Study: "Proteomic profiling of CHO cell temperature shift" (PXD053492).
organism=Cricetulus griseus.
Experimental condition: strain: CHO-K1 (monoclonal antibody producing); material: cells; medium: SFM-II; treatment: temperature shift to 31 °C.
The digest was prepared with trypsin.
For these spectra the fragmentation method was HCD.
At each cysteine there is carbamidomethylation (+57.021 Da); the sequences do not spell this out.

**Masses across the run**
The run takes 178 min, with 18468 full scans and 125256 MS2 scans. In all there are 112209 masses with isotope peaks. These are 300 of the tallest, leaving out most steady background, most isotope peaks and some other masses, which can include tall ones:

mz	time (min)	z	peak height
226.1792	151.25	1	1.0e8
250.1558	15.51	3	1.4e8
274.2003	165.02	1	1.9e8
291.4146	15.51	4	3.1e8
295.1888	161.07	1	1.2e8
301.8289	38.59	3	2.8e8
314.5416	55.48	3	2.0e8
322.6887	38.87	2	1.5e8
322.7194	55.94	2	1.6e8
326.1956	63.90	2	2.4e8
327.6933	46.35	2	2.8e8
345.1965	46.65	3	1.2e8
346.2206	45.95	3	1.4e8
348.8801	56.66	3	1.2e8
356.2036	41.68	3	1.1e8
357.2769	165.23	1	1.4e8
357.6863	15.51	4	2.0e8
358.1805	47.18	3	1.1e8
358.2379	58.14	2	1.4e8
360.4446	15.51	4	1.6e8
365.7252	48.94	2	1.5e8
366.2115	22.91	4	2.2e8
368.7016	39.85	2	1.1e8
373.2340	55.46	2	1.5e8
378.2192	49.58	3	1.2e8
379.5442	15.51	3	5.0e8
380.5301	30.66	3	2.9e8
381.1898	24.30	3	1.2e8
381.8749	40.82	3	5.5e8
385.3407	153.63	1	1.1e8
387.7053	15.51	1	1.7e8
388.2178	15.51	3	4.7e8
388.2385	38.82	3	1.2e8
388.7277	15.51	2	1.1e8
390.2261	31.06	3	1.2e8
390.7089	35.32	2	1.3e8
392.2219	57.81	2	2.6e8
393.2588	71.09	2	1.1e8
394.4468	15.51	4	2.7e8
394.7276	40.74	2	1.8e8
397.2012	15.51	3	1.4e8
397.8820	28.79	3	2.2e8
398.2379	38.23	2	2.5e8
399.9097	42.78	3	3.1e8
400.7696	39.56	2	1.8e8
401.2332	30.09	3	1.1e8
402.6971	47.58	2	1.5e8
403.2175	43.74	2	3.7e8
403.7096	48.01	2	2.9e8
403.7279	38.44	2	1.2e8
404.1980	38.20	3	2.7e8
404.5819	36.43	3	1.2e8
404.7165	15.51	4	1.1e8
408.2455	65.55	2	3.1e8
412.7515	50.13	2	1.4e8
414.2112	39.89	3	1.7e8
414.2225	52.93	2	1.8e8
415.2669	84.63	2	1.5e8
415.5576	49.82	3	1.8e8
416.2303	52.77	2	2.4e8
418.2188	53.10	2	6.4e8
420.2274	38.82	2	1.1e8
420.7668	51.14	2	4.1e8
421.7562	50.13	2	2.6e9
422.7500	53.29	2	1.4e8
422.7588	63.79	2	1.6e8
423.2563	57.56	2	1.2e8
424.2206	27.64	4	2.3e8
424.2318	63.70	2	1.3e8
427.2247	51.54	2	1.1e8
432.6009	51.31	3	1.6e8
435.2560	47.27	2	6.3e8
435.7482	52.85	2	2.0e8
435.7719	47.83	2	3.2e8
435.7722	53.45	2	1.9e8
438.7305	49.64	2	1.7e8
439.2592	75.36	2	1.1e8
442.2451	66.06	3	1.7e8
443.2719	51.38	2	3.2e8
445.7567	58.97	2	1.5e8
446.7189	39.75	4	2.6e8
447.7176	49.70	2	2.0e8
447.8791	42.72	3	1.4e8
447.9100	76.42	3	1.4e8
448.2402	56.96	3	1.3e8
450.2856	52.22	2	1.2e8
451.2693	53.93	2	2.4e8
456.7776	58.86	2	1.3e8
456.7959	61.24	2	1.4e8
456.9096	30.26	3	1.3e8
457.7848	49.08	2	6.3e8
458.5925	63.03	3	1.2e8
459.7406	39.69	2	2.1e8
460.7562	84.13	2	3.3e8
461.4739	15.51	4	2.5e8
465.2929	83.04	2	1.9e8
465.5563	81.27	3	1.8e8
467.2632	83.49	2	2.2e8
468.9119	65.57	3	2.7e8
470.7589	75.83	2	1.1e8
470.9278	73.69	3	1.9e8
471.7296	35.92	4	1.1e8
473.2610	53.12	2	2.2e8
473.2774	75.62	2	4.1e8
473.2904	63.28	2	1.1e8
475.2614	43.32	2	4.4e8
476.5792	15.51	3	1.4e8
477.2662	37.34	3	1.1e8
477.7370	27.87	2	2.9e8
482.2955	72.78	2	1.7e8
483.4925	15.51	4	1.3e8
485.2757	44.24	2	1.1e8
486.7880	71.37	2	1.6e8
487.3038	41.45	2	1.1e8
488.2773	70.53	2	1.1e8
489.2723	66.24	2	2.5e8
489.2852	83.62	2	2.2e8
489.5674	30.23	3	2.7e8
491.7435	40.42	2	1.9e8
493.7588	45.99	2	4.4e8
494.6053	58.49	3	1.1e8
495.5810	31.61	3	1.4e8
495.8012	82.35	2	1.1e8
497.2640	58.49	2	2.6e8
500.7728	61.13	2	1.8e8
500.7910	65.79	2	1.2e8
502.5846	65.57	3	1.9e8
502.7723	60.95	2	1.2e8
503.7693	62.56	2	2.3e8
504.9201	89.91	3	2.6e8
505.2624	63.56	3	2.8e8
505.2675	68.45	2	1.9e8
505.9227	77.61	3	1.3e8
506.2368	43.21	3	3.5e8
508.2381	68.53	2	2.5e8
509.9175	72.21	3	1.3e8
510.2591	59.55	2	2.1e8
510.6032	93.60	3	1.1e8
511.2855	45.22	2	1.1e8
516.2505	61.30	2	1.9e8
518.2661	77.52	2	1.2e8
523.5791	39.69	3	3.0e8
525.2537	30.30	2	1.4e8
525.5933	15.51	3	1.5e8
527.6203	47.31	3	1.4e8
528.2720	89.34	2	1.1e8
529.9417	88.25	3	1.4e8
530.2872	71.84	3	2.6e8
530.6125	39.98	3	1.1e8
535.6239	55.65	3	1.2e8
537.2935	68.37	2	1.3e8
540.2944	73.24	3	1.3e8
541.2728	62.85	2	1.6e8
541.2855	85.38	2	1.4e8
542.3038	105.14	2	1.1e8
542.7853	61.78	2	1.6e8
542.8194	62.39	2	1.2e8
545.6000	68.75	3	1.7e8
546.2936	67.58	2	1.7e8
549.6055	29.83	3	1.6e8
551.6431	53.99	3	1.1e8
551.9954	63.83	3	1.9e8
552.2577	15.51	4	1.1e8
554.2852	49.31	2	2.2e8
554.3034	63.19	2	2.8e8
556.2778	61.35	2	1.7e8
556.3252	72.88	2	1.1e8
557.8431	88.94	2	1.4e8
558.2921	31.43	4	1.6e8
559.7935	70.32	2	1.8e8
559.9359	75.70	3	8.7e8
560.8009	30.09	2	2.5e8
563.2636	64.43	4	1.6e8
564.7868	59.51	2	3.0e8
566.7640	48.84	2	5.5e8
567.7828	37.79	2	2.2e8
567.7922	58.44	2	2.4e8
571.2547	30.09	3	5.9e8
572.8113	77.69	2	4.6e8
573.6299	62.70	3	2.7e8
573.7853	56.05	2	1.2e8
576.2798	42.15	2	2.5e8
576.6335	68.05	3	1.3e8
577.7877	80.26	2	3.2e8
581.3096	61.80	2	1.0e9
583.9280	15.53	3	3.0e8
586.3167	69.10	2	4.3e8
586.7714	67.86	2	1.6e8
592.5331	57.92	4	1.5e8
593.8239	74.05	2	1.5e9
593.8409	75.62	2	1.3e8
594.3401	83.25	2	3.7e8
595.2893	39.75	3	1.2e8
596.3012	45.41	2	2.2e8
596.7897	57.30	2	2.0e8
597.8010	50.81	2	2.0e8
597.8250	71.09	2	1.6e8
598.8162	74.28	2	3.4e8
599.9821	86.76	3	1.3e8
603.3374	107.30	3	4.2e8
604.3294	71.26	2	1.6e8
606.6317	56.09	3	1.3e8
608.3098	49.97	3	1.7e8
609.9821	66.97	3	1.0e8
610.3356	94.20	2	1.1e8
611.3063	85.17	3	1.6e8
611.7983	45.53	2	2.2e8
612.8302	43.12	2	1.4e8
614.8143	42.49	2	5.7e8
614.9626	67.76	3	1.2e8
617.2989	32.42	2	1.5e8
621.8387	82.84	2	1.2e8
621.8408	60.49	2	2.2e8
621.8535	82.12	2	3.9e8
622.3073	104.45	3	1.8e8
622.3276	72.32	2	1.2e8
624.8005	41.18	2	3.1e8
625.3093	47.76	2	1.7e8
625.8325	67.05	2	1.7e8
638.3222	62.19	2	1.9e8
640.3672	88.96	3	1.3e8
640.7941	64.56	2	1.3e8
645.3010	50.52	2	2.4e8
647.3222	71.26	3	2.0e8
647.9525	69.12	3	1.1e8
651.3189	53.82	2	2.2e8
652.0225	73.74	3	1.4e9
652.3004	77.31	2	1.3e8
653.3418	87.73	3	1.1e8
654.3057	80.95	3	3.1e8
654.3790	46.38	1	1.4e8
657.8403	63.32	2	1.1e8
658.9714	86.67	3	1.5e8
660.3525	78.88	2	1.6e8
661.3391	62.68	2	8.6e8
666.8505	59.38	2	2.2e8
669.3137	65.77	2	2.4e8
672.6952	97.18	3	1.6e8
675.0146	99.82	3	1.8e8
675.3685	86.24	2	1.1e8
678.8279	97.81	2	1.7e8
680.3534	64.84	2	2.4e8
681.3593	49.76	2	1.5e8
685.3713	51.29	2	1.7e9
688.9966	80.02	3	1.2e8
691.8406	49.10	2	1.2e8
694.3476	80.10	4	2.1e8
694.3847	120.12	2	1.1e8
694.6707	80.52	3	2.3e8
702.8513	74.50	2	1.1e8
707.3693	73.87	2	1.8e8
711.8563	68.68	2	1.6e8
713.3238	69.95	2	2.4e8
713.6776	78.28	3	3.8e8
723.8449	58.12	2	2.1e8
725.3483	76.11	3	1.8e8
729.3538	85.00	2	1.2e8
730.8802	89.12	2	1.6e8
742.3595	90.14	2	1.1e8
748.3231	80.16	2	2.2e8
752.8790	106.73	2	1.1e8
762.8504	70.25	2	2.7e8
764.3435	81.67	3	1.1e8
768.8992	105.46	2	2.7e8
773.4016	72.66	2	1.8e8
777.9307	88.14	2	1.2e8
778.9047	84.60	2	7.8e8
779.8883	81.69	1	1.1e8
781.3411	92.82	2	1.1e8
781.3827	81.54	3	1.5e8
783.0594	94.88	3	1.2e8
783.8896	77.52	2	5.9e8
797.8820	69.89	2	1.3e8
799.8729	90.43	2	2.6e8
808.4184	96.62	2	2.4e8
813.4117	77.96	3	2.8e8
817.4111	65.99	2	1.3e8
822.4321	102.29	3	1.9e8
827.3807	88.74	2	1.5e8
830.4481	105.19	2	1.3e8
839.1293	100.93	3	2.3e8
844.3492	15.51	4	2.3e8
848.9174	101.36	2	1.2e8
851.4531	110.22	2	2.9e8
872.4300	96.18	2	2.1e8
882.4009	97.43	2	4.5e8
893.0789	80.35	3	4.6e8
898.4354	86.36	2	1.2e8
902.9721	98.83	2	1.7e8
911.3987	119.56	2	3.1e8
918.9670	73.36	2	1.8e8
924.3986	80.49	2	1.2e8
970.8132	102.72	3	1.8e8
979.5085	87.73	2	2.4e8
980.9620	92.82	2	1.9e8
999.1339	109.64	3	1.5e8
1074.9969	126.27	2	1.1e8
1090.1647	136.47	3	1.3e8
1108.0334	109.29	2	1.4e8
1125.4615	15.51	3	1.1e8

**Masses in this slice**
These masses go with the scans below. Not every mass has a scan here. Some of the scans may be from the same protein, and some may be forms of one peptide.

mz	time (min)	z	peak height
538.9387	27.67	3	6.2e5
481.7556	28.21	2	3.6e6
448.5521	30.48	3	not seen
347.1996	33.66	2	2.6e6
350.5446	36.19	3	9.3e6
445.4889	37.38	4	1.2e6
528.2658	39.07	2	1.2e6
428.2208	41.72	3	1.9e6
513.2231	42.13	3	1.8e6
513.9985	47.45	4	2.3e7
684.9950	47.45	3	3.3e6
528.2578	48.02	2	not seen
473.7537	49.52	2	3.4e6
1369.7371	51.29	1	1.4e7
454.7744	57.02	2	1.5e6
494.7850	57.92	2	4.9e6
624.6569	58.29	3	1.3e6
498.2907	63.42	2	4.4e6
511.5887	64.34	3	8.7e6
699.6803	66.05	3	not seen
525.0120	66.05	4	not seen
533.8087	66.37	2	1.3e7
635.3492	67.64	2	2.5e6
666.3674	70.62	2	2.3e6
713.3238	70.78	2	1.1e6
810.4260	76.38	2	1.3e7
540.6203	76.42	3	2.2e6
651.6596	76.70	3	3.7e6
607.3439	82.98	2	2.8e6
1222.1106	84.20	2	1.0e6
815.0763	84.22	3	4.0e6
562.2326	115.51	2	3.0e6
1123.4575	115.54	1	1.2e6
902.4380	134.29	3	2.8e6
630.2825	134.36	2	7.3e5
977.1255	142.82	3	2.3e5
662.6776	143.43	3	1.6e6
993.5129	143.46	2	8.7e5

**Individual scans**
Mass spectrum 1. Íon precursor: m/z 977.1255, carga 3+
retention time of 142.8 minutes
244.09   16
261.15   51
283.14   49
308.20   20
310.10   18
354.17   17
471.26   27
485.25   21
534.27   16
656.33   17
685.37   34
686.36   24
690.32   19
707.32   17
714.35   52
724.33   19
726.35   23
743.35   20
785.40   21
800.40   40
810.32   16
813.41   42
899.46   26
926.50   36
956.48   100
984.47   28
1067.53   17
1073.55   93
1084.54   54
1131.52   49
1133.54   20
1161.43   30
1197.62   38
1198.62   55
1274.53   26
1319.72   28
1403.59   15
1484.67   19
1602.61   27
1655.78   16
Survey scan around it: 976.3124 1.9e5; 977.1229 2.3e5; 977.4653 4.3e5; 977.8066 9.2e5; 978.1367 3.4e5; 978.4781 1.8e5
Ions assigned: 485.25 (y3 +FYR), 685.37 (y5 +SL), 800.40 (y6 +D), 899.46 (y7 +V), 956.48 (y8 +G), 1084.54 (y9 +Q), 1197.62 (y10 +L), 656.33 (b7), 1161.43 (b11), 1274.53 (b12 +I), 1403.59 (b13 +E), 1067.53 (y9-17), 534.27 (y9-17(2+)), 244.09 (internal AGD), 1198.62 (y10 13C)
Candidate: IGAGDLEDCDDIEDTLLQGVDSLFYR
Confidence: 90%
Lower-ranked matches: none

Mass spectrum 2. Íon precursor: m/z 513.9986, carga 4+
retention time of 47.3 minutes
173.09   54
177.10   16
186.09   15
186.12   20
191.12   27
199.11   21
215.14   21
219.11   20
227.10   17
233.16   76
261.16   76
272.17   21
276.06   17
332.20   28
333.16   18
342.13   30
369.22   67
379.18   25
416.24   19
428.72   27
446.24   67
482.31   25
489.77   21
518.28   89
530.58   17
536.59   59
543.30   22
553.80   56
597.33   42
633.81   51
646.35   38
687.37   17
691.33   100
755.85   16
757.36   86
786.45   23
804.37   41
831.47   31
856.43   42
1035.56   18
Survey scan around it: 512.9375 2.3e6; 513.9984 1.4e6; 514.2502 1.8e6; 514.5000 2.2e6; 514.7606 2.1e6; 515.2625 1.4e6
Ions assigned: 646.35 (y6), 831.47 (y8 +GK), 416.24 (y8(2+)), 489.77 (y9(2+) +F), 1035.56 (y10 +G), 518.28 (y10(2+)), 553.80 (y11(2+) +A), 633.81 (y12(2+) +C), 691.33 (y13(2+) +D), 755.85 (y14(2+) +E), 804.37 (y15(2+) +P), 536.59 (y15(3+)), 261.16 (b2 +IF), 332.20 (b3 +A), 446.24 (b4 +N), 233.16 (a2), 186.09 (internal AN), 186.12 (internal GK), 191.12 (internal FA-28), 199.11 (internal PE-28), 219.11 (internal FA), 227.10 (internal PE), 276.06 (internal DC), 333.16 (internal FAN), 342.13 (internal PED)
Candidate: IFANPEDCAGFGKGENAKK
Confidence: 99%
Lower-ranked matches: none
Probably co-isolated: TAVCDIPPR/2 at m/z 514.76, with 173.09 (b2), 369.22 (y3), 482.31 (y4), 597.33 (y5), 757.36 (y6), 856.43 (y7)

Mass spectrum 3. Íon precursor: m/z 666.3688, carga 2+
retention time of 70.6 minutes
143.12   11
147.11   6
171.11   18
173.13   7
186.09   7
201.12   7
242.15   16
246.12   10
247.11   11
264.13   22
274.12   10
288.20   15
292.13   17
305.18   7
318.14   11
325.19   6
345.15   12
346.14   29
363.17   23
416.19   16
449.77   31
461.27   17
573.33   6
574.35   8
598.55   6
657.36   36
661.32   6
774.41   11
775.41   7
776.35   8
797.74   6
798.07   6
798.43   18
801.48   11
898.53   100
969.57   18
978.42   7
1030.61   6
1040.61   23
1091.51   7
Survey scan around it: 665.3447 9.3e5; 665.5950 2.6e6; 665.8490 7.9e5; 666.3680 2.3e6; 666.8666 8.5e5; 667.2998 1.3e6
Ions assigned: 147.11 (y1 +K), 305.18 (y3 +GT), 461.27 (y5 +GV), 574.35 (y6 +I), 801.48 (y9 +GGL), 898.53 (y10 +P), 449.77 (y10(2+)), 969.57 (y11 +A), 1040.61 (y12 +A), 292.13 (b2 +QY), 363.17 (b3 +A), 274.12 (b2-18), 345.15 (b3-18), 346.14 (b3-17), 416.19 (b4-18), 264.13 (a2), 657.36 (precursor-18(2+)), 143.12 (internal GL-28), 171.11 (internal GL), 325.19 (internal PGGL)
Candidate: QYAAPGGLIGVGTK
Confidence: 99%
Lower-ranked matches: none

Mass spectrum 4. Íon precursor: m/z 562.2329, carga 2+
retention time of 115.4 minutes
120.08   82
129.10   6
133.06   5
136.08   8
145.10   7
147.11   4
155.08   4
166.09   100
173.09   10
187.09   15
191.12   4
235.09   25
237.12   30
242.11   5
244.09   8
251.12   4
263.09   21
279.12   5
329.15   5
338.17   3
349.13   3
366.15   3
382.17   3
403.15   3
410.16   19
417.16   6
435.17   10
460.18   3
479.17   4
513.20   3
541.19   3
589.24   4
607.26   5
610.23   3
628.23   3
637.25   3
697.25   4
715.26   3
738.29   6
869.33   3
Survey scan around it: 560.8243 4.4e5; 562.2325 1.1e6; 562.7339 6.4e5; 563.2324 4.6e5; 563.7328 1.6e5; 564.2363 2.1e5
Ions assigned: 166.09 (y1 +F), 237.12 (y2 +A), 338.17 (y3 +T), 263.09 (b2 +MM), 410.16 (b3 +F), 541.19 (b4 +M), 628.23 (b5 +S), 715.26 (b6 +S), 610.23 (b5-18), 697.25 (b6-18), 869.33 (b8-18), 235.09 (a2), 513.20 (a4), 145.10 (internal AT-28), 155.08 (internal AT-18), 173.09 (internal AT), 251.12 (internal MF-28), 279.12 (internal MF), 366.15 (internal FMS), 120.08 (imm F)
Candidate: MMFMSSATAF
Confidence: 99%
Lower-ranked matches: none

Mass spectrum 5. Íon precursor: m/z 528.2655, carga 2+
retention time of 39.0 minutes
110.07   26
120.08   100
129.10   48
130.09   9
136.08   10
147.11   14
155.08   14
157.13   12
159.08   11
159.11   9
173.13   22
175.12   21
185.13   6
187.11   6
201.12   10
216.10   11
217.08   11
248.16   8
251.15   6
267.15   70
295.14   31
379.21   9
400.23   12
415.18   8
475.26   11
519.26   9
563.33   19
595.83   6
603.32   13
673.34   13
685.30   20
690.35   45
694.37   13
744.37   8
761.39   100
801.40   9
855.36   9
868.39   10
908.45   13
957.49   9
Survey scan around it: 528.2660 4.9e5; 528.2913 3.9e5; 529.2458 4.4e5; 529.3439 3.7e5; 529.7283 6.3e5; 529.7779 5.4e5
Ions assigned: 175.12 (y1 +R), 475.26 (y4 +TAQ), 603.32 (y5 +Q), 690.35 (y6 +S), 761.39 (y7 +A), 908.45 (y8 +F), 295.14 (b2 +FF), 267.15 (a2), 519.26 (precursor-18(2+)), 159.08 (internal AS), 216.10 (internal SQ), 120.08 (imm F)
Candidate: FFASQTAQR
Confidence: 99%
Lower-ranked matches: none

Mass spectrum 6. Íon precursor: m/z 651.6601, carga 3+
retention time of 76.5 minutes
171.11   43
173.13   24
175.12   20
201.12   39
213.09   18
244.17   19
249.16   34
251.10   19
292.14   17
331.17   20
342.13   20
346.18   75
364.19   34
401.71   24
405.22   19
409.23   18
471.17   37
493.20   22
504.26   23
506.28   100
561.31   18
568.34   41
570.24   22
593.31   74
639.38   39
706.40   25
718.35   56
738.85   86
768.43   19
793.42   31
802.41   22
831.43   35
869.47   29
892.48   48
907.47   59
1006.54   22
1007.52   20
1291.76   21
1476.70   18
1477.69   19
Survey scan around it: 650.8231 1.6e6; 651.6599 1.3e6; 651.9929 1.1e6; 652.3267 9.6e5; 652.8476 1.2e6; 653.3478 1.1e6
Ions assigned: 175.12 (y1 +R), 409.23 (y3 +PH), 506.28 (y4 +P), 593.31 (y5 +S), 706.40 (y6 +L), 793.42 (y7 +S), 907.47 (y8 +N), 1006.54 (y9 +V), 1476.70 (y13), 738.85 (y13(2+)), 201.12 (b2 +IS), 364.19 (b3 +Y), 346.18 (b3-18), 173.13 (a2), 213.09 (internal PD), 251.10 (internal SY), 342.13 (internal PDE), 471.17 (internal PDEE), 570.24 (internal PDEEV), 1477.69 (y13 13C)
Candidate: ISYIPDEEVNSLSPPHR
Confidence: 99%
Lower-ranked matches: none

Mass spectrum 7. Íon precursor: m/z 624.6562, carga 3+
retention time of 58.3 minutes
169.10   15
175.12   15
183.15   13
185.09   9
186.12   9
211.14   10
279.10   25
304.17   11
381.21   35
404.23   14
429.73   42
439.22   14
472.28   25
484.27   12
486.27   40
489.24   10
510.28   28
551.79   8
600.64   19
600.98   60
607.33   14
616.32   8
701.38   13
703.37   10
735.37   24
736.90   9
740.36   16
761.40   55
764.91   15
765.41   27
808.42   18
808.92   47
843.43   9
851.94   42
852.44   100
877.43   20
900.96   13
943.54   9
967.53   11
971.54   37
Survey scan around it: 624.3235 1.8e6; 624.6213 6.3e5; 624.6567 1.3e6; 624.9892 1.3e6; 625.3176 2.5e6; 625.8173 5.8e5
Ions assigned: 175.12 (y1 +R), 764.91 (y13(2+)), 808.42 (y14(2+) +S), 851.94 (y15(2+) +S), 600.64 (y16(3+) +P), 169.10 (b2 +AP), 843.43 (y15-17(2+)), 600.98 (y16(3+) 13C), 765.41 (y13(2+) 13C), 808.92 (y14(2+) 13C), 852.44 (y15(2+) 13C)
Candidate: APSSGAVEEILDRENKR picked at isotope +1
Confidence: 75%
Lower-ranked matches: APSSGAVEEILDREN[+0.9840]KR, 15%
The extra dalton could be deamidation or an isotope peak.

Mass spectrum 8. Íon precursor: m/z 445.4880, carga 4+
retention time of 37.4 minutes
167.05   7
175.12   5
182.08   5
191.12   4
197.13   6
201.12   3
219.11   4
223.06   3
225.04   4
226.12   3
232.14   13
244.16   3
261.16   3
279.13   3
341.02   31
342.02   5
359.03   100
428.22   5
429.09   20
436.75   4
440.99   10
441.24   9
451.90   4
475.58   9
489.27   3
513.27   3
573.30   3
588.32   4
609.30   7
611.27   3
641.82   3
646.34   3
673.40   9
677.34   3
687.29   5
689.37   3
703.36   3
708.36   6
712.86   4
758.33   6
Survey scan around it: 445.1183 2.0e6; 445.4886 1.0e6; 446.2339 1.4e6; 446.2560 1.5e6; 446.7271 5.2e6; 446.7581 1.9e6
Ions assigned: 261.16 (y2 +NK), 489.27 (y4 +DL), 703.36 (y6 +DV), 573.30 (y10(2+)), 641.82 (y11(2+) +H), 428.22 (y11(3+)), 677.34 (y12(2+) +A), 451.90 (y12(3+)), 712.86 (y13(2+) +A), 475.58 (y13(3+)), 513.27 (y14(3+) +I), 440.99 (precursor-18(4+)), 441.24 (precursor-17(4+))
Candidate: QLIAAHEQGKDVDLNK
Confidence: 99%
Lower-ranked matches: none

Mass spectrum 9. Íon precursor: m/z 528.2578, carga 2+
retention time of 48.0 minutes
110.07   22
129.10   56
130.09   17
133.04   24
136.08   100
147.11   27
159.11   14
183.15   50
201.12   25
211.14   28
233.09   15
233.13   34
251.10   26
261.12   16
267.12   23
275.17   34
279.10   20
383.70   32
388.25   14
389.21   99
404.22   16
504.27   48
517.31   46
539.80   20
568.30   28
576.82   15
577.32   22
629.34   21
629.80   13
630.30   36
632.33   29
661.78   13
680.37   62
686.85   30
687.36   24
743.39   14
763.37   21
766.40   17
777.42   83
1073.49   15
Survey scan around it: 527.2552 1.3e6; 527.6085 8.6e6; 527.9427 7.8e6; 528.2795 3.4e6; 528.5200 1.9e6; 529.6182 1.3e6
Ions assigned: 404.22 (y3 +QTR), 517.31 (y4 +L), 680.37 (y5 +Y), 777.42 (y6 +P), 389.21 (y6(2+)), 279.10 (b2 +YD), 251.10 (a2), 136.08 (imm Y)
Candidate: YDPYLQTR
Confidence: 99%
Lower-ranked matches: none

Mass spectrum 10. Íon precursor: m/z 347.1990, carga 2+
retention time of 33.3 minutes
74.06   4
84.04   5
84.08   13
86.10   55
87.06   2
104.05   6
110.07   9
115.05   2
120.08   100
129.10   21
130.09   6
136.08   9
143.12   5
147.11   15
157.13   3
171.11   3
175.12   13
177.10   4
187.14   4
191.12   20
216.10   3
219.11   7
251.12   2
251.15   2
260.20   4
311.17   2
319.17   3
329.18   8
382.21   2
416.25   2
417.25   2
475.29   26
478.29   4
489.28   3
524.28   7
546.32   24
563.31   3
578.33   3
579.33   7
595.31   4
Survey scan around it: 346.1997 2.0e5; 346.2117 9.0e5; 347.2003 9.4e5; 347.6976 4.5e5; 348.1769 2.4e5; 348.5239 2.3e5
Ions assigned: 147.11 (y1 +K), 260.20 (y2 +I), 475.29 (y5 +GAS), 546.32 (y6 +A), 219.11 (b2 +FA), 129.10 (y1-18), 130.09 (y1-17), 191.12 (a2), 216.10 (internal GAS), 329.18 (internal GASI), 84.08 (imm K-17), 86.10 (imm L/I), 120.08 (imm F)
Candidate: FAGASIK
Confidence: 95%
Lower-ranked matches: none

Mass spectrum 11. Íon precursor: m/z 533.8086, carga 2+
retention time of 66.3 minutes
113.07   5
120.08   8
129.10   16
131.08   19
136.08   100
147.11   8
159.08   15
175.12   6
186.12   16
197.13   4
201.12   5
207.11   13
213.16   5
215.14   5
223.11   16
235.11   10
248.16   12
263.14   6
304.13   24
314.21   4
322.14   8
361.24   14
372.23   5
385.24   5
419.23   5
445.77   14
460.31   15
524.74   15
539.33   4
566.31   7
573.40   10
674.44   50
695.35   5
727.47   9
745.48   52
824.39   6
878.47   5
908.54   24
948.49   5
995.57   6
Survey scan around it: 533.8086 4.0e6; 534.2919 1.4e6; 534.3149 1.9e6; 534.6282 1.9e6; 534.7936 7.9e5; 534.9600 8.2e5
Ions assigned: 147.11 (y1 +K), 248.16 (y2 +T), 361.24 (y3 +L), 460.31 (y4 +V), 573.40 (y5 +I), 674.44 (y6 +T), 745.48 (y7 +A), 908.54 (y8 +Y), 995.57 (y9 +S), 159.08 (b2 +AS), 322.14 (b3 +Y), 129.10 (y1-18), 727.47 (y7-18), 445.77 (y8-18(2+)), 304.13 (b3-18), 131.08 (a2), 197.13 (internal TI-18), 207.11 (internal YA-28), 213.16 (internal IV), 215.14 (internal TI), 235.11 (internal YA), 314.21 (internal TIV), 385.24 (internal ATIV), 136.08 (imm Y)
Candidate: ASYATIVLTK
Confidence: 99%
Lower-ranked matches: none

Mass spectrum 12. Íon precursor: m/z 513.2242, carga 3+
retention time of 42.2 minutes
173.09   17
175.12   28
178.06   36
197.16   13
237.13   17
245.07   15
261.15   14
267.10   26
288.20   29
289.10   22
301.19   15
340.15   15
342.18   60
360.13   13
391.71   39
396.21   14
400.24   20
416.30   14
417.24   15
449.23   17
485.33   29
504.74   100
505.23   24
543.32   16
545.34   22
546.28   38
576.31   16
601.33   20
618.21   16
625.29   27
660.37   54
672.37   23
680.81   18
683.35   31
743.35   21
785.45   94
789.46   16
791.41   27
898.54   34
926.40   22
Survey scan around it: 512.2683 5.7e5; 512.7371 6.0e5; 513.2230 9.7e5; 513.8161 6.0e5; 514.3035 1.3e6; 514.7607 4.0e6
Ions assigned: 416.30 (y3 +IRK), 545.34 (y4 +E), 660.37 (y5 +D), 791.41 (y6 +M), 396.21 (y6(2+)), 625.29 (y10(2+)), 289.10 (b2 +CQ), 360.13 (b3 +A), 618.21 (b5 +EE), 680.81 (y11-17(2+))
Candidate: CQAEEEMDEIRK
Confidence: 99%
Lower-ranked matches: none

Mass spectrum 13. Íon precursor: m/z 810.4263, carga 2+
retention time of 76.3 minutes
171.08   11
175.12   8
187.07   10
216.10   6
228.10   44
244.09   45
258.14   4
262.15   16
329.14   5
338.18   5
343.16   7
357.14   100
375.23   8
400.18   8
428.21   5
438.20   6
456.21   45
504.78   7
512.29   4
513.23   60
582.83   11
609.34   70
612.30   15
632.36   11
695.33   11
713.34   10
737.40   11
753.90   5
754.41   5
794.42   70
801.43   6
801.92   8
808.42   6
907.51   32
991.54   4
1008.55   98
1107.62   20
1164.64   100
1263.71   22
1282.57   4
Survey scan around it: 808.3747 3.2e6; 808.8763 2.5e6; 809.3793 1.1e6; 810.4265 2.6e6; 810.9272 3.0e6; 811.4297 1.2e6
Ions assigned: 175.12 (y1 +R), 262.15 (y2 +S), 375.23 (y3 +L), 512.29 (y4 +H), 609.34 (y5 +P), 737.40 (y6 +Q), 794.42 (y7 +G), 907.51 (y8 +L), 1008.55 (y9 +T), 504.78 (y9(2+)), 1107.62 (y10 +V), 1164.64 (y11 +G), 582.83 (y11(2+)), 1263.71 (y12 +V), 632.36 (y12(2+)), 753.90 (y15(2+) +GGE), 171.08 (b2 +[+42.0106]-AG), 228.10 (b3 +G), 357.14 (b4 +E), 456.21 (b5 +V), 513.23 (b6 +G), 612.30 (b7 +V), 713.34 (b8 +T), 438.20 (b5-18), 695.33 (b8-18), 808.42 (b9-18), 329.14 (a4), 801.43 (precursor-18(2+)), 801.92 (precursor-17(2+)), 187.07 (internal GE), 244.09 (internal GGE), 258.14 (internal GVT), 338.18 (internal HLS), 343.16 (internal GGEV), 754.41 (y15(2+) 13C)
Candidate: [+42.0106]-AGGEVGVTLGQPHLSR
Confidence: 99%
Lower-ranked matches: none

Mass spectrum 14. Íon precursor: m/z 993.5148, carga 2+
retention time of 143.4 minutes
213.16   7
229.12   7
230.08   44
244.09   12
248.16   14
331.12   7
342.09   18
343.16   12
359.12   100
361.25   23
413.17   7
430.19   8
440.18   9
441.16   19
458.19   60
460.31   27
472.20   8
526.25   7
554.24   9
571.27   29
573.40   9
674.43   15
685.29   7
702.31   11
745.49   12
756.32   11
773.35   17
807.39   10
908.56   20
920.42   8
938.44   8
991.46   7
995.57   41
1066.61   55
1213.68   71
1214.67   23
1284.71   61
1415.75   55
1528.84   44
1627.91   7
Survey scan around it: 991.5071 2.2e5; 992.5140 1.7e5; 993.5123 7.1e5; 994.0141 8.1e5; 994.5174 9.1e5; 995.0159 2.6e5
Compared with scan 11, this peptide measures about 919.41 Da heavier. The peaks in common include that scan's y2, y3, y4, y5, y6, y7, y8 and y9.
Ions assigned: 248.16 (y2 +TK), 361.25 (y3 +L), 460.31 (y4 +V), 573.40 (y5 +I), 674.43 (y6 +T), 745.49 (y7 +A), 908.56 (y8 +Y), 995.57 (y9 +S), 1066.61 (y10 +A), 1213.68 (y11 +F), 1284.71 (y12 +A), 1415.75 (y13 +M), 1528.84 (y14 +L), 1627.91 (y15 +V), 230.08 (b2 +DN), 359.12 (b3 +E), 458.19 (b4 +V), 571.27 (b5 +L), 702.31 (b6 +M), 773.35 (b7 +A), 920.42 (b8 +F), 991.46 (b9 +A), 342.09 (b3-17), 440.18 (b4-18), 441.16 (b4-17), 554.24 (b5-17), 685.29 (b6-17), 756.32 (b7-17), 331.12 (a3), 430.19 (a4), 213.16 (internal VL), 229.12 (internal EV), 244.09 (internal NE), 343.16 (internal NEV)
Candidate: DNEVLMAFASYATIVLTK
Confidence: 99%
Lower-ranked matches: none

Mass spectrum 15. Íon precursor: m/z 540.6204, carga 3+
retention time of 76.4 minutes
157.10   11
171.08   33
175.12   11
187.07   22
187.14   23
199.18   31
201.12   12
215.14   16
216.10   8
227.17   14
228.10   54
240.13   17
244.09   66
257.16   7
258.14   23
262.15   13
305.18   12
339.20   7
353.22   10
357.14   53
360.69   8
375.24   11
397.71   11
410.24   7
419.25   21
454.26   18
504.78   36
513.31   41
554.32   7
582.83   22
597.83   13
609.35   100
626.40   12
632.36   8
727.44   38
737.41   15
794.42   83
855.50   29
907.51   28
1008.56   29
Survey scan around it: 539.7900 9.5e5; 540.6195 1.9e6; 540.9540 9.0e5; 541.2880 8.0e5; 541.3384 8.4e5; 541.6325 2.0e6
Same neutral mass as scan 13, in a different charge state and at about the same time. Shared peaks include scan 13's y5, y6, y7, y8, y9, y9(2+), y11(2+) and y12(2+).
Ions assigned: 175.12 (y1 +R), 262.15 (y2 +S), 375.24 (y3 +L), 609.35 (y5 +PH), 305.18 (y5(2+)), 737.41 (y6 +Q), 794.42 (y7 +G), 397.71 (y7(2+)), 907.51 (y8 +L), 454.26 (y8(2+)), 1008.56 (y9 +T), 504.78 (y9(2+)), 554.32 (y10(2+) +V), 582.83 (y11(2+) +G), 632.36 (y12(2+) +V), 171.08 (b2 +[+42.0106]-AG), 228.10 (b3 +G), 357.14 (b4 +E), 360.69 (y6-17(2+)), 157.10 (internal VG), 187.07 (internal GE), 187.14 (internal TL-28), 201.12 (internal VT), 215.14 (internal TL), 240.13 (internal GVT-18), 244.09 (internal GGE), 258.14 (internal GVT)
Candidate: [+42.0106]-AGGEVGVTLGQPHLSR
Confidence: 99%
Lower-ranked matches: none

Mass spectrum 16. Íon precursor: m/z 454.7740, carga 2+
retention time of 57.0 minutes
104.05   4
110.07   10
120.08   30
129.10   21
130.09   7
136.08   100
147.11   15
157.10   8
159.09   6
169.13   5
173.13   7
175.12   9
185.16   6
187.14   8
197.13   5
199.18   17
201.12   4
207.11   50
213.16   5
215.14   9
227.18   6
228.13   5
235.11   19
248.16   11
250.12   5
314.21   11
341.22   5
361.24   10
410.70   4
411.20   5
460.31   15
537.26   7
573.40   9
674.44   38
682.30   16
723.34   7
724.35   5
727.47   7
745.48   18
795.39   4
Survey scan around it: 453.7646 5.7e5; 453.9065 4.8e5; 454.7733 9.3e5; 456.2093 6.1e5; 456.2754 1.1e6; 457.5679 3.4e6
Against scan 11, the neutral mass is about 158.07 Da lighter. Recurring here: that scan's y1, y2, y3, y4, y5, y6 and y7.
Ions assigned: 147.11 (y1 +K), 248.16 (y2 +T), 361.24 (y3 +L), 460.31 (y4 +V), 573.40 (y5 +I), 674.44 (y6 +T), 745.48 (y7 +A), 235.11 (b2 +YA), 129.10 (y1-18), 130.09 (y1-17), 727.47 (y7-18), 207.11 (a2), 185.16 (internal IV-28), 187.14 (internal TI-28), 197.13 (internal TI-18), 213.16 (internal IV), 215.14 (internal TI), 314.21 (internal TIV), 136.08 (imm Y)
Candidate: YATIVLTK
Confidence: 99%
Lower-ranked matches: none

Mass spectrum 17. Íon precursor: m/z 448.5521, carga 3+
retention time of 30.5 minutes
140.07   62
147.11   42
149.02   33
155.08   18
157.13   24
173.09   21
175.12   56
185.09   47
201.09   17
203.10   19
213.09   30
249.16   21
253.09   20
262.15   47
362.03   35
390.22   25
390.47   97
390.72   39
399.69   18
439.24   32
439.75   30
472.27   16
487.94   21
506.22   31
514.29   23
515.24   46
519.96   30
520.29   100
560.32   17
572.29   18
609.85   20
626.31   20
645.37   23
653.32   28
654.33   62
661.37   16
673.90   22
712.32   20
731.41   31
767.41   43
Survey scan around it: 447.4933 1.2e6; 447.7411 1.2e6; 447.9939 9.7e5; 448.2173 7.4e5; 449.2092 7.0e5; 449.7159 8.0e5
Ions assigned: 147.11 (y1 +K), 515.24 (y9(2+)), 201.09 (b2 +EA), 173.09 (a2)
Candidate: EALGCHIEQGTK picked at isotope +1
Confidence: 25%
Lower-ranked matches: CFASLADRFTR, 5%
More than one peptide fits the precursor and some of the fragments.

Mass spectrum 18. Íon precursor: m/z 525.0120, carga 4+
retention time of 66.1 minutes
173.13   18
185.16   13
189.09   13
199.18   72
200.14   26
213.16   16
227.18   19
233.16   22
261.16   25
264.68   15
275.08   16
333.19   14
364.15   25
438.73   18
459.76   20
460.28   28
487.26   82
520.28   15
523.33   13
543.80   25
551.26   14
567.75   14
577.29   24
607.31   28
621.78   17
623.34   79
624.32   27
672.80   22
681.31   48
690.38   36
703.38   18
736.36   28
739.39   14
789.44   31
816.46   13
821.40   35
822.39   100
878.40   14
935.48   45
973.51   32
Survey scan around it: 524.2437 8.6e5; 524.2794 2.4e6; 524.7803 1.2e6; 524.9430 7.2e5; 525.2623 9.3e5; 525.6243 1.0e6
Ions assigned: 460.28 (y4), 623.34 (y5 +Y), 935.48 (y17(2+)), 551.26 (b5), 681.31 (b13(2+)), 672.80 (b13-17(2+)), 200.14 (a2), 364.15 (internal YEA)
Candidate: NLHDALSGHTSNNIYEAIK
Confidence: 90%
Lower-ranked matches: none

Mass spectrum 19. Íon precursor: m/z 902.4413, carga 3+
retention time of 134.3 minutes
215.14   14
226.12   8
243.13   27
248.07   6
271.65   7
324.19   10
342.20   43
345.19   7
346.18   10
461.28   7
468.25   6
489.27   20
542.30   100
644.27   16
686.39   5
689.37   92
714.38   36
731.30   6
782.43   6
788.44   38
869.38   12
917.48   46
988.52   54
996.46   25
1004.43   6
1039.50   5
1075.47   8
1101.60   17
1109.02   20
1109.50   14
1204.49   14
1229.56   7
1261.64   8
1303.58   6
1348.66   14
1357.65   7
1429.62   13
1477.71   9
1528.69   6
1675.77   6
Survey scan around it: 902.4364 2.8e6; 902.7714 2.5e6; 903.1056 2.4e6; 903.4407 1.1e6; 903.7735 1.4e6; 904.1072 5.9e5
Ions assigned: 346.18 (y3 +GNR), 542.30 (y5 +PV), 271.65 (y5(2+)), 689.37 (y6 +F), 345.19 (y6(2+)), 788.44 (y7 +V), 917.48 (y8 +E), 988.52 (y9 +A), 1101.60 (y10 +L), 1261.64 (y11 +C), 1348.66 (y12 +S), 1477.71 (y13 +E), 996.46 (y18(2+)), 1109.02 (y21(2+) +PGA), 243.13 (b2 +EI), 342.20 (b3 +V), 489.27 (b4 +F), 714.38 (b7 +PGA), 1357.65 (b13), 324.19 (b3-18), 215.14 (a2), 461.28 (a4), 226.12 (internal PGA), 248.07 (internal SC), 644.27 (internal PGSCLE)
Candidate: EIVFPGAPGSCLESCLAEVFPVGNR
Confidence: 99%
Lower-ranked matches: none

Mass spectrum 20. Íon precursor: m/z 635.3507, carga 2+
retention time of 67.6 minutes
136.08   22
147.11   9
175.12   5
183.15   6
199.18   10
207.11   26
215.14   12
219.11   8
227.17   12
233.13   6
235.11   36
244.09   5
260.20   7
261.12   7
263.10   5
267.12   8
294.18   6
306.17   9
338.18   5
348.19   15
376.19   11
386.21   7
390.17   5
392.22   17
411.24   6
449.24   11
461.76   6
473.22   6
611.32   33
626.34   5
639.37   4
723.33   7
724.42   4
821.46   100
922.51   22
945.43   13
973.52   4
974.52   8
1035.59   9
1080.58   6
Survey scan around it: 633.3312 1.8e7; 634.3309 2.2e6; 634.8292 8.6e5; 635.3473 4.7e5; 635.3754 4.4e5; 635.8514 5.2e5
Ions assigned: 175.12 (y1 +R), 386.21 (y3 +PN), 611.32 (y5 +PQ), 306.17 (y5(2+)), 821.46 (y7 +PL), 411.24 (y7(2+)), 922.51 (y8 +T), 461.76 (y8(2+)), 1035.59 (y9 +L), 235.11 (b2 +AY), 348.19 (b3 +L), 449.24 (b4 +T), 207.11 (a2), 626.34 (precursor-18(2+)), 215.14 (internal LT), 136.08 (imm Y)
Candidate: AYLTPLPQPNR
Confidence: 99%
Lower-ranked matches: none

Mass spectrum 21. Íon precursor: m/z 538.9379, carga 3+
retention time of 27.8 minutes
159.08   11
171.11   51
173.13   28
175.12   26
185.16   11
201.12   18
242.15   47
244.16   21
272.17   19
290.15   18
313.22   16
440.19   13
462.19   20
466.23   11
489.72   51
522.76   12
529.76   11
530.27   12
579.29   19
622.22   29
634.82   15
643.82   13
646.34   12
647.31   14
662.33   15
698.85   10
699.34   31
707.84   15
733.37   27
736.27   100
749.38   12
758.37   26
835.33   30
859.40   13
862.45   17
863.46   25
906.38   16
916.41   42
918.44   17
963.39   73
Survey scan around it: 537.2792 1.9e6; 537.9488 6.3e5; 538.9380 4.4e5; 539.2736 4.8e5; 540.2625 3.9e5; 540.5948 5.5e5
Ions assigned: 175.12 (y1 +R), 647.31 (y5), 859.40 (y7 +PD), 916.41 (y8 +G), 522.76 (y9(2+) +K), 579.29 (y10(2+) +L), 643.82 (y11(2+) +E), 707.84 (y12(2+) +Q), 758.37 (y13(2+) +T), 201.12 (b2 +VT), 634.82 (y11-18(2+)), 698.85 (y12-18(2+)), 699.34 (y12-17(2+)), 749.38 (y13-18(2+)), 173.13 (a2)
Candidate: VTQELKGPDSEQQR
Confidence: 99%
Lower-ranked matches: none

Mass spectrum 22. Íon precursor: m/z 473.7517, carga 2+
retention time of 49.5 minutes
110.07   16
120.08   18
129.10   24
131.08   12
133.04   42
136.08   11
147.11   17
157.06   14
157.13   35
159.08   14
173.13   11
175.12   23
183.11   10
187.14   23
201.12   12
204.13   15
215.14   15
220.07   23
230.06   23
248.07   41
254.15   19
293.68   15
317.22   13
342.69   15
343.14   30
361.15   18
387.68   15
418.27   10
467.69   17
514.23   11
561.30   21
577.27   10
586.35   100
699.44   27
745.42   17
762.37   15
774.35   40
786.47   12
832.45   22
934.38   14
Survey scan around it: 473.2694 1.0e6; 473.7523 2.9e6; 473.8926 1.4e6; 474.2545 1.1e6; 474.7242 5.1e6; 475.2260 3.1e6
Ions assigned: 147.11 (y1 +K), 204.13 (y2 +G), 317.22 (y3 +L), 418.27 (y4 +T), 586.35 (y6 +PA), 293.68 (y6(2+)), 699.44 (y7 +L), 786.47 (y8 +S), 248.07 (b2 +CS), 361.15 (b3 +L), 129.10 (y1-18), 201.12 (y4-17(2+)), 230.06 (b2-18), 343.14 (b3-18), 133.04 (a1), 220.07 (a2), 187.14 (internal TL-28), 215.14 (internal TL)
Candidate: CSLPATLGK
Confidence: 99%
Lower-ranked matches: none

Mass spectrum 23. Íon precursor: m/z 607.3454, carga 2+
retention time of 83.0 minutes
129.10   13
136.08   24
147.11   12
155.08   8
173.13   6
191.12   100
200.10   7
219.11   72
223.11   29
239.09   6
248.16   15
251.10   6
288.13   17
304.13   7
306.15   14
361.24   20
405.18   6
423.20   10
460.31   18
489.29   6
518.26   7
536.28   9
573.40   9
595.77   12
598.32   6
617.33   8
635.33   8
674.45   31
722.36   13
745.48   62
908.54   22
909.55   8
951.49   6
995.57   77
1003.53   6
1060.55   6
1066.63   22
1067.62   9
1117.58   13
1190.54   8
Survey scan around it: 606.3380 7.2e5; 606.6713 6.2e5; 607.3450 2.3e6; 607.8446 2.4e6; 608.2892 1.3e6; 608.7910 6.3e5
Relative to scan 11, this peptide measures about 147.07 Da heavier. The peaks in common include that scan's y2, y3, y4, y5, y6, y7, y8 and y9. Moved by the same mass: that scan's b2 to 306.15 (b3 here).
Ions assigned: 147.11 (y1 +K), 248.16 (y2 +T), 361.24 (y3 +L), 460.31 (y4 +V), 573.40 (y5 +I), 674.45 (y6 +T), 745.48 (y7 +A), 908.54 (y8 +Y), 995.57 (y9 +S), 219.11 (b2 +FA), 306.15 (b3 +S), 129.10 (y1-18), 489.29 (y9-18(2+)), 288.13 (b3-18), 191.12 (a2), 223.11 (internal SY-28), 251.10 (internal SY), 136.08 (imm Y)
Candidate: FASYATIVLTK
Confidence: 99%
Lower-ranked matches: none

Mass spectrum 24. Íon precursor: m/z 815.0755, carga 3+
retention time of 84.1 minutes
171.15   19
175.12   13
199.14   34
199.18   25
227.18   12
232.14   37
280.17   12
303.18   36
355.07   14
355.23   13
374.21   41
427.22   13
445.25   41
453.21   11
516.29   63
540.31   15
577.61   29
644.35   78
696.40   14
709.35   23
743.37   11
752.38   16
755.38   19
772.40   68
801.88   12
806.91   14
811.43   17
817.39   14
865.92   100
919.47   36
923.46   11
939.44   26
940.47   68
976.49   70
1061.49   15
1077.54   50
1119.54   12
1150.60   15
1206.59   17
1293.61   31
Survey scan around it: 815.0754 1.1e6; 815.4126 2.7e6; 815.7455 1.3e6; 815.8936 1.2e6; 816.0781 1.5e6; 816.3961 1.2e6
Ions assigned: 175.12 (y1 +R), 232.14 (y2 +G), 303.18 (y3 +A), 374.21 (y4 +A), 445.25 (y5 +A), 516.29 (y6 +A), 644.35 (y7 +Q), 772.40 (y8 +Q), 919.47 (y9 +F), 976.49 (y10 +G), 1077.54 (y11 +T), 1206.59 (y12 +E), 1293.61 (y13 +S), 752.38 (y15(2+) +PL), 227.18 (b2 +II), 355.23 (b3 +Q), 540.31 (b5 +GQ), 696.40 (b7 +GV), 811.43 (b8 +D), 940.47 (b9 +E), 1150.60 (b11 +PL), 755.38 (y8-17), 743.37 (y15-18(2+)), 923.46 (b9-17), 199.18 (a2)
Candidate: IIQGQGVDEPLSETGFQQAAAAGR
Confidence: 99%
Lower-ranked matches: none

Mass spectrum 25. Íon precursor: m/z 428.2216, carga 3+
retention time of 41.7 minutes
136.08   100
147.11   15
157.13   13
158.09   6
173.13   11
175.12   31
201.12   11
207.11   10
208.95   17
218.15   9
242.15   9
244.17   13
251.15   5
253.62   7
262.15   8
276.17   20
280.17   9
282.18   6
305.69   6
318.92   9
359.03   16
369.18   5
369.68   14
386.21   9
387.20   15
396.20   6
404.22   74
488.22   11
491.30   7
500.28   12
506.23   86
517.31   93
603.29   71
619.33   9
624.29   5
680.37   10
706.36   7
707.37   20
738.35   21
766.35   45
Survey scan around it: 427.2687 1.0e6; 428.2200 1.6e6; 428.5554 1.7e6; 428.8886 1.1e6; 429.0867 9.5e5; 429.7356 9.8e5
Relative to scan 9, the neutral mass is about 227.14 Da heavier. Recurring here: scan 9's y3, y4 and y5. Moved by the same mass: scan 9's b2 to 506.23 (b4 here).
Ions assigned: 175.12 (y1 +R), 276.17 (y2 +T), 404.22 (y3 +Q), 517.31 (y4 +L), 680.37 (y5 +Y), 506.23 (b4), 253.62 (b4(2+)), 603.29 (b5 +P), 766.35 (b6 +Y), 158.09 (y1-17), 387.20 (y3-17), 500.28 (y4-17), 488.22 (b4-18), 738.35 (a6), 242.15 (internal LQ), 136.08 (imm Y)
Candidate: ARYDPYLQTR
Confidence: 99%
Lower-ranked matches: none

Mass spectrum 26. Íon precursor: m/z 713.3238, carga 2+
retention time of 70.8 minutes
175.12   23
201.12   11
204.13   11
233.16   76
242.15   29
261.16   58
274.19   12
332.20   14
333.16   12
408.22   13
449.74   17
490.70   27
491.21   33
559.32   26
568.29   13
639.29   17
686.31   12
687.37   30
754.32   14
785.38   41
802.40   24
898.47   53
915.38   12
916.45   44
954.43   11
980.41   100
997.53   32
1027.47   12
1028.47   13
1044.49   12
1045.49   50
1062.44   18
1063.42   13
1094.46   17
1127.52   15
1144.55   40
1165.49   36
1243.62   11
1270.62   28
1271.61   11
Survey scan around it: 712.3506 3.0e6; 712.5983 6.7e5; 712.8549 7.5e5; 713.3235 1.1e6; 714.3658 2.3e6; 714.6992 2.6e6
Compared with scan 2, the neutral mass is about 627.33 Da lighter. The peaks in common include scan 2's b2 and b3. Moved by the same mass, divided by the ion's charge: that scan's y8 to 204.13 (y2 here), y10 to 408.22 (y4 here), y15(2+) to 490.70 (y9(2+) here).
Ions assigned: 204.13 (y2 +GK), 408.22 (y4 +GF), 639.29 (y6 +CA), 754.32 (y7 +D), 980.41 (y9 +PE), 490.70 (y9(2+)), 1094.46 (y10 +N), 1165.49 (y11 +A), 261.16 (b2 +IF), 332.20 (b3 +A), 233.16 (a2), 333.16 (internal FAN)
Candidate: IFANPEDCAGFGK
Confidence: 99%
Lower-ranked matches: none

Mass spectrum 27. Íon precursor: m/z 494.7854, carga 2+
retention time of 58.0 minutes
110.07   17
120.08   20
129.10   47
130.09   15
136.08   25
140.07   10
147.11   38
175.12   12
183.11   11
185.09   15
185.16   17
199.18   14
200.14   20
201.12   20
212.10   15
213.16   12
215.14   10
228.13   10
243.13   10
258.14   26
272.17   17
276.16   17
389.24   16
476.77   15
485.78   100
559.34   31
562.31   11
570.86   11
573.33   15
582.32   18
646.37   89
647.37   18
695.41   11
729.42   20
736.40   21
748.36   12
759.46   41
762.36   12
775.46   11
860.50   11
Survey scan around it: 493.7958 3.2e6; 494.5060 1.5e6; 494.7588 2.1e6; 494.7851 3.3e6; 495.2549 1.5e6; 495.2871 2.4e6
Ions assigned: 147.11 (y1 +K), 276.16 (y2 +E), 389.24 (y3 +L), 559.34 (y5 +GI), 646.37 (y6 +S), 759.46 (y7 +I), 860.50 (y8 +T), 129.10 (y1-18), 130.09 (y1-17), 258.14 (y2-18), 212.10 (b2-18), 582.32 (b6-18), 695.41 (b7-18), 485.78 (precursor-18(2+)), 183.11 (internal IS-18), 201.12 (internal IS), 215.14 (internal TI), 243.13 (internal LE)
Candidate: QTISGILEK
Confidence: 99%
Lower-ranked matches: none

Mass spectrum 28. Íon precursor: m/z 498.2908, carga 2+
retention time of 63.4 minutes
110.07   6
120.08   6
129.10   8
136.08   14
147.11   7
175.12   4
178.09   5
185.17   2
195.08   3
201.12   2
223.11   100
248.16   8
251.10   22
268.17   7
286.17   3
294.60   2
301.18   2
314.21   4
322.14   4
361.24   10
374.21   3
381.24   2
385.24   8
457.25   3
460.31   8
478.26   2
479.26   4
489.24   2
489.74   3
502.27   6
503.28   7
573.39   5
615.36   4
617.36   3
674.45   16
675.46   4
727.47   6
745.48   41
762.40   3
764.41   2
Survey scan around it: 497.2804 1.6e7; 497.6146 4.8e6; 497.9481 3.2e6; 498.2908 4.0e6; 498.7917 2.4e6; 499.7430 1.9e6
Against scan 11, this peptide measures about 71.04 Da lighter. The peaks in common include that scan's y1, y2, y3, y4, y5, y6 and y7. Shifted by that mass: that scan's b3 to 251.10 (b2 here).
Ions assigned: 147.11 (y1 +K), 248.16 (y2 +T), 361.24 (y3 +L), 460.31 (y4 +V), 573.39 (y5 +I), 674.45 (y6 +T), 745.48 (y7 +A), 251.10 (b2 +SY), 322.14 (b3 +A), 129.10 (y1-18), 727.47 (y7-18), 223.11 (a2), 268.17 (internal ATI-18), 286.17 (internal ATI), 314.21 (internal TIV), 385.24 (internal ATIV), 136.08 (imm Y)
Candidate: SYATIVLTK
Confidence: 99%
Lower-ranked matches: none

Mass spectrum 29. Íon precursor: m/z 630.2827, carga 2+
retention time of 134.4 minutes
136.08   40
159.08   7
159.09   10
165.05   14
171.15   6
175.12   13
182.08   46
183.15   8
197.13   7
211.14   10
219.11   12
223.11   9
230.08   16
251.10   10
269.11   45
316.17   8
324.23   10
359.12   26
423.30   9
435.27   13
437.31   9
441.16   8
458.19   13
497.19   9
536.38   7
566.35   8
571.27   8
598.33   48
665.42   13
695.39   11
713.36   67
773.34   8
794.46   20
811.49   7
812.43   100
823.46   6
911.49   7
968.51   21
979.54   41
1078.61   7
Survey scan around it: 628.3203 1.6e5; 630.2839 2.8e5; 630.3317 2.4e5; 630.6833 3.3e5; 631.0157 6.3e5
Compared with scan 14, the neutral mass is about 726.46 Da lighter. Recurring here: scan 14's b2, b3, b4 and b5. Moved by the same mass: that scan's y9 to 269.11 (y2 here).
Ions assigned: 182.08 (y1 +Y), 269.11 (y2 +S), 230.08 (b2 +DN), 359.12 (b3 +E), 458.19 (b4 +V), 571.27 (b5 +L), 251.10 (y2-18), 441.16 (b4-17), 316.17 (internal LMA), 136.08 (imm Y)
Candidate: DNEVLMAFASY
Confidence: 99%
Lower-ranked matches: none

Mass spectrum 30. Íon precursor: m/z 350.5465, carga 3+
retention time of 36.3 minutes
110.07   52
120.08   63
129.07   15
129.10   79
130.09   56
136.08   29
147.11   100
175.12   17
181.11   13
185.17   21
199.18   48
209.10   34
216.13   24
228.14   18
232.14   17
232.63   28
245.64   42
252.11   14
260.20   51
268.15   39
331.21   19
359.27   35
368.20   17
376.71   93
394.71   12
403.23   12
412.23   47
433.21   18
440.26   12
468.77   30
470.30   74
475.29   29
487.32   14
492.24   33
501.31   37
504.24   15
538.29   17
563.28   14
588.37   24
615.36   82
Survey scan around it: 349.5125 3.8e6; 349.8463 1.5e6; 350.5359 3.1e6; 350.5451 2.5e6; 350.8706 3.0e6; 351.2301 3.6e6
Ions assigned: 175.12 (y1 +R), 232.14 (y2 +G), 331.21 (y3 +V), 501.31 (y5 +GL), 615.36 (y6 +N), 376.71 (y7(2+) +H), 412.23 (y8(2+) +A), 468.77 (y9(2+) +L), 199.18 (a2), 110.07 (imm H)
Candidate: ILAHNGLVGR
Confidence: 90%
Lower-ranked matches: none
Probably co-isolated: SKEFAQVIK/3 at m/z 350.54, with 147.11 (y1), 216.13 (b2), 260.20 (y2), 359.27 (y3), 487.32 (y4), 492.24 (b4), 563.28 (b5)

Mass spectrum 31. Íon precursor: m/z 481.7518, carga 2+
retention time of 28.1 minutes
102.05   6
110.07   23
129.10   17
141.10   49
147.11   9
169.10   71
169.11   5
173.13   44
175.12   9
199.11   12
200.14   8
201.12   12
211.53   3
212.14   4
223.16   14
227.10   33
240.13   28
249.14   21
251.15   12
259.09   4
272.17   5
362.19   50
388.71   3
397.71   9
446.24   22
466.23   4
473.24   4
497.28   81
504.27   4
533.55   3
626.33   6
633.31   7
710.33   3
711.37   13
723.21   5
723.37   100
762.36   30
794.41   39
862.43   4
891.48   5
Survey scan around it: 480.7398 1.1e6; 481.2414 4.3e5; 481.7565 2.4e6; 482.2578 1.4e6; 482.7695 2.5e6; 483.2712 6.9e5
Ions assigned: 175.12 (y1 +R), 272.17 (y2 +P), 497.28 (y5 +PGA), 249.14 (y5(2+)), 626.33 (y6 +E), 723.37 (y7 +P), 362.19 (y7(2+)), 794.41 (y8 +A), 397.71 (y8(2+)), 891.48 (y9 +P), 446.24 (y9(2+)), 169.10 (b2 +AP), 240.13 (b3 +A), 466.23 (b5 +PE), 388.71 (y8-18(2+)), 141.10 (a2), 212.14 (a3), 473.24 (precursor-17(2+)), 199.11 (internal PE-28), 227.10 (internal PE), 102.05 (imm E)
Candidate: APAPEPGAPR
Confidence: 90%
Lower-ranked matches: none

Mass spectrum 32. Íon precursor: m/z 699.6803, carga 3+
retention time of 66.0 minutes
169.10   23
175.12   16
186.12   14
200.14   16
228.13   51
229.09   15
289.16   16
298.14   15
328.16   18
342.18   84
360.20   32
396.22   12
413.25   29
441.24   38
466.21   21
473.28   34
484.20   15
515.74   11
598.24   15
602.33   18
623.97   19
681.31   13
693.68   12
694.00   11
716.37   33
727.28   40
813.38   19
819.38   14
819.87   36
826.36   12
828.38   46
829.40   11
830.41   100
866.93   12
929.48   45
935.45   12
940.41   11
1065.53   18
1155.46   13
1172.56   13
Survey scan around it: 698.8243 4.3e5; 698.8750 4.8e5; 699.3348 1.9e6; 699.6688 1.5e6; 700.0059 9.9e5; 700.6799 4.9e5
Ions assigned: 866.93 (y16(2+)), 935.45 (y17(2+) +H), 623.97 (y17(3+)), 228.13 (b2 +NL), 681.31 (b13(2+)), 819.38 (b15(2+) +IY), 360.20 (y6-17(2+)), 200.14 (a2), 693.68 (precursor-18(3+)), 694.00 (precursor-17(3+))
Candidate: NLHDALSGHTSNNIYEAIK
Confidence: 60%
Lower-ranked matches: none
Probably co-isolated: INNVPAEGENEVNNELANR/3 at m/z 699.34, with 175.12 (y1), 289.16 (y2), 342.18 (b3), 441.24 (b4), 830.41 (y7), 929.48 (y8), 1172.56 (y10)

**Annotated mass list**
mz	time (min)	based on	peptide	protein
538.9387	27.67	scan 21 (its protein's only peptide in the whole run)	VTQELKGPDSEQQR	Tut1 (rests on one peptide)
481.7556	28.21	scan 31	APAPEPGAPR	Ranbp3
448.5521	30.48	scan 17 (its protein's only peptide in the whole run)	EALGCHIEQGTK picked at isotope +1 (only a guess)	Tut1, if the peptide is right (rests on one peptide)
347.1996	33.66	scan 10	FAGASIK	Igf2bp2
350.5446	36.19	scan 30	ILAHNGLVGR	Igf2bp2
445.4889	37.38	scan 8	QLIAAHEQGKDVDLNK	Elp3
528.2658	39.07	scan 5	FFASQTAQR	Igf2bp2
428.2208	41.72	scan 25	ARYDPYLQTR	Elp3
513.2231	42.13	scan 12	CQAEEEMDEIRK	peptidylprolyl isomerase (G3HI06)
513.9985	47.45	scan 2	IFANPEDCAGFGKGENAKK	Microsomal glutathione S-transferase 1 (A0A061HWY0)
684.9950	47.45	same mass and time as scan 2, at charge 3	IFANPEDCAGFGKGENAKK	Microsomal glutathione S-transferase 1 (A0A061HWY0)
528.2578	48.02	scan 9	YDPYLQTR	Elp3
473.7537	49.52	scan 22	CSLPATLGK	Tigar
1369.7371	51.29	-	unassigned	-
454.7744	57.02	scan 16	YATIVLTK	Microsomal glutathione S-transferase 1 (A0A061HWY0)
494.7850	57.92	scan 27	QTISGILEK	Tigar
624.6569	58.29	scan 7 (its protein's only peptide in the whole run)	APSSGAVEEILDRENKR picked at isotope +1 (uncertain)	BET1-like protein (A0A098KXC7) (rests on one peptide)
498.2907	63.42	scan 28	SYATIVLTK	Microsomal glutathione S-transferase 1 (A0A061HWY0)
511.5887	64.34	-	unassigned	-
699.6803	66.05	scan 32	NLHDALSGHTSNNIYEAIK (uncertain)	Elp3, if the peptide is right
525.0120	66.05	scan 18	NLHDALSGHTSNNIYEAIK	Elp3
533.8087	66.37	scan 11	ASYATIVLTK	Microsomal glutathione S-transferase 1 (A0A061HWY0)
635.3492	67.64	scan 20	AYLTPLPQPNR	Microsomal glutathione S-transferase 1 (A0A061HWY0)
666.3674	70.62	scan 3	QYAAPGGLIGVGTK	Eif2s3
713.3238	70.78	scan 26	IFANPEDCAGFGK	Microsomal glutathione S-transferase 1 (A0A061HWY0)
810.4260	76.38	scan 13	[+42.0106]-AGGEVGVTLGQPHLSR	Eif2s3
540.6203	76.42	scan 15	[+42.0106]-AGGEVGVTLGQPHLSR	Eif2s3
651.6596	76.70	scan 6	ISYIPDEEVNSLSPPHR	Igf2bp2
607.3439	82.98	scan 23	FASYATIVLTK	Microsomal glutathione S-transferase 1 (A0A061HWY0)
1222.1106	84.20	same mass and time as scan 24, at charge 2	IIQGQGVDEPLSETGFQQAAAAGR	Tigar
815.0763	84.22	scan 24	IIQGQGVDEPLSETGFQQAAAAGR	Tigar
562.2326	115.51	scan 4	MMFMSSATAF	Microsomal glutathione S-transferase 1 (A0A061HWY0)
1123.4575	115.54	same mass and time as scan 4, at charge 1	MMFMSSATAF	Microsomal glutathione S-transferase 1 (A0A061HWY0)
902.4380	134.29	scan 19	EIVFPGAPGSCLESCLAEVFPVGNR	Tigar
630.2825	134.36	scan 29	DNEVLMAFASY	Microsomal glutathione S-transferase 1 (A0A061HWY0)
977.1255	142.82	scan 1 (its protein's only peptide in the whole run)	IGAGDLEDCDDIEDTLLQGVDSLFYR	FLYWCH-type zinc finger-containing protein 1 (A0A061HZZ3) (rests on one peptide)
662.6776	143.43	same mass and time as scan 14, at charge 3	DNEVLMAFASYATIVLTK	Microsomal glutathione S-transferase 1 (A0A061HWY0)
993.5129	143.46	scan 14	DNEVLMAFASYATIVLTK	Microsomal glutathione S-transferase 1 (A0A061HWY0)

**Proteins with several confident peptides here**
- Scans 2, 4, 11, 14, 16, 20, 23, 26, 28 and 29: 10 peptides of Microsomal glutathione S-transferase 1 (H671_8g19410, A0A061HWY0). These scans cover residues 100-127, 134-152 and 211-221 of its 246 residues.
- Scans 3, 13 and 15: 2 peptides of protein-synthesizing GTPase (Eif2s3, G3HQ45). These scans cover residues 2-17 and 329-342 of its 472 residues.
- Scans 5, 6, 10 and 30: 4 peptides of Insulin-like growth factor 2 mRNA-binding protein 2 (Igf2bp2, A0A9J7FV91). These scans cover residues 152-168, 278-287, 477-483 and 586-594 of its 620 residues.
- Scans 8, 9, 18 and 25: 4 peptides of Elongator complex protein 3 (Elp3, G3I6L2). These scans cover residues 34-49, 149-158 and 197-215 of its 556 residues. Scan 32 may belong here too.
- Scans 19, 22, 24 and 27: 4 peptides of Fructose-2,6-bisphosphatase TIGAR (Tigar, G3GUK0). These scans cover residues 21-44, 64-72, 151-175 and 213-221 of its 266 residues.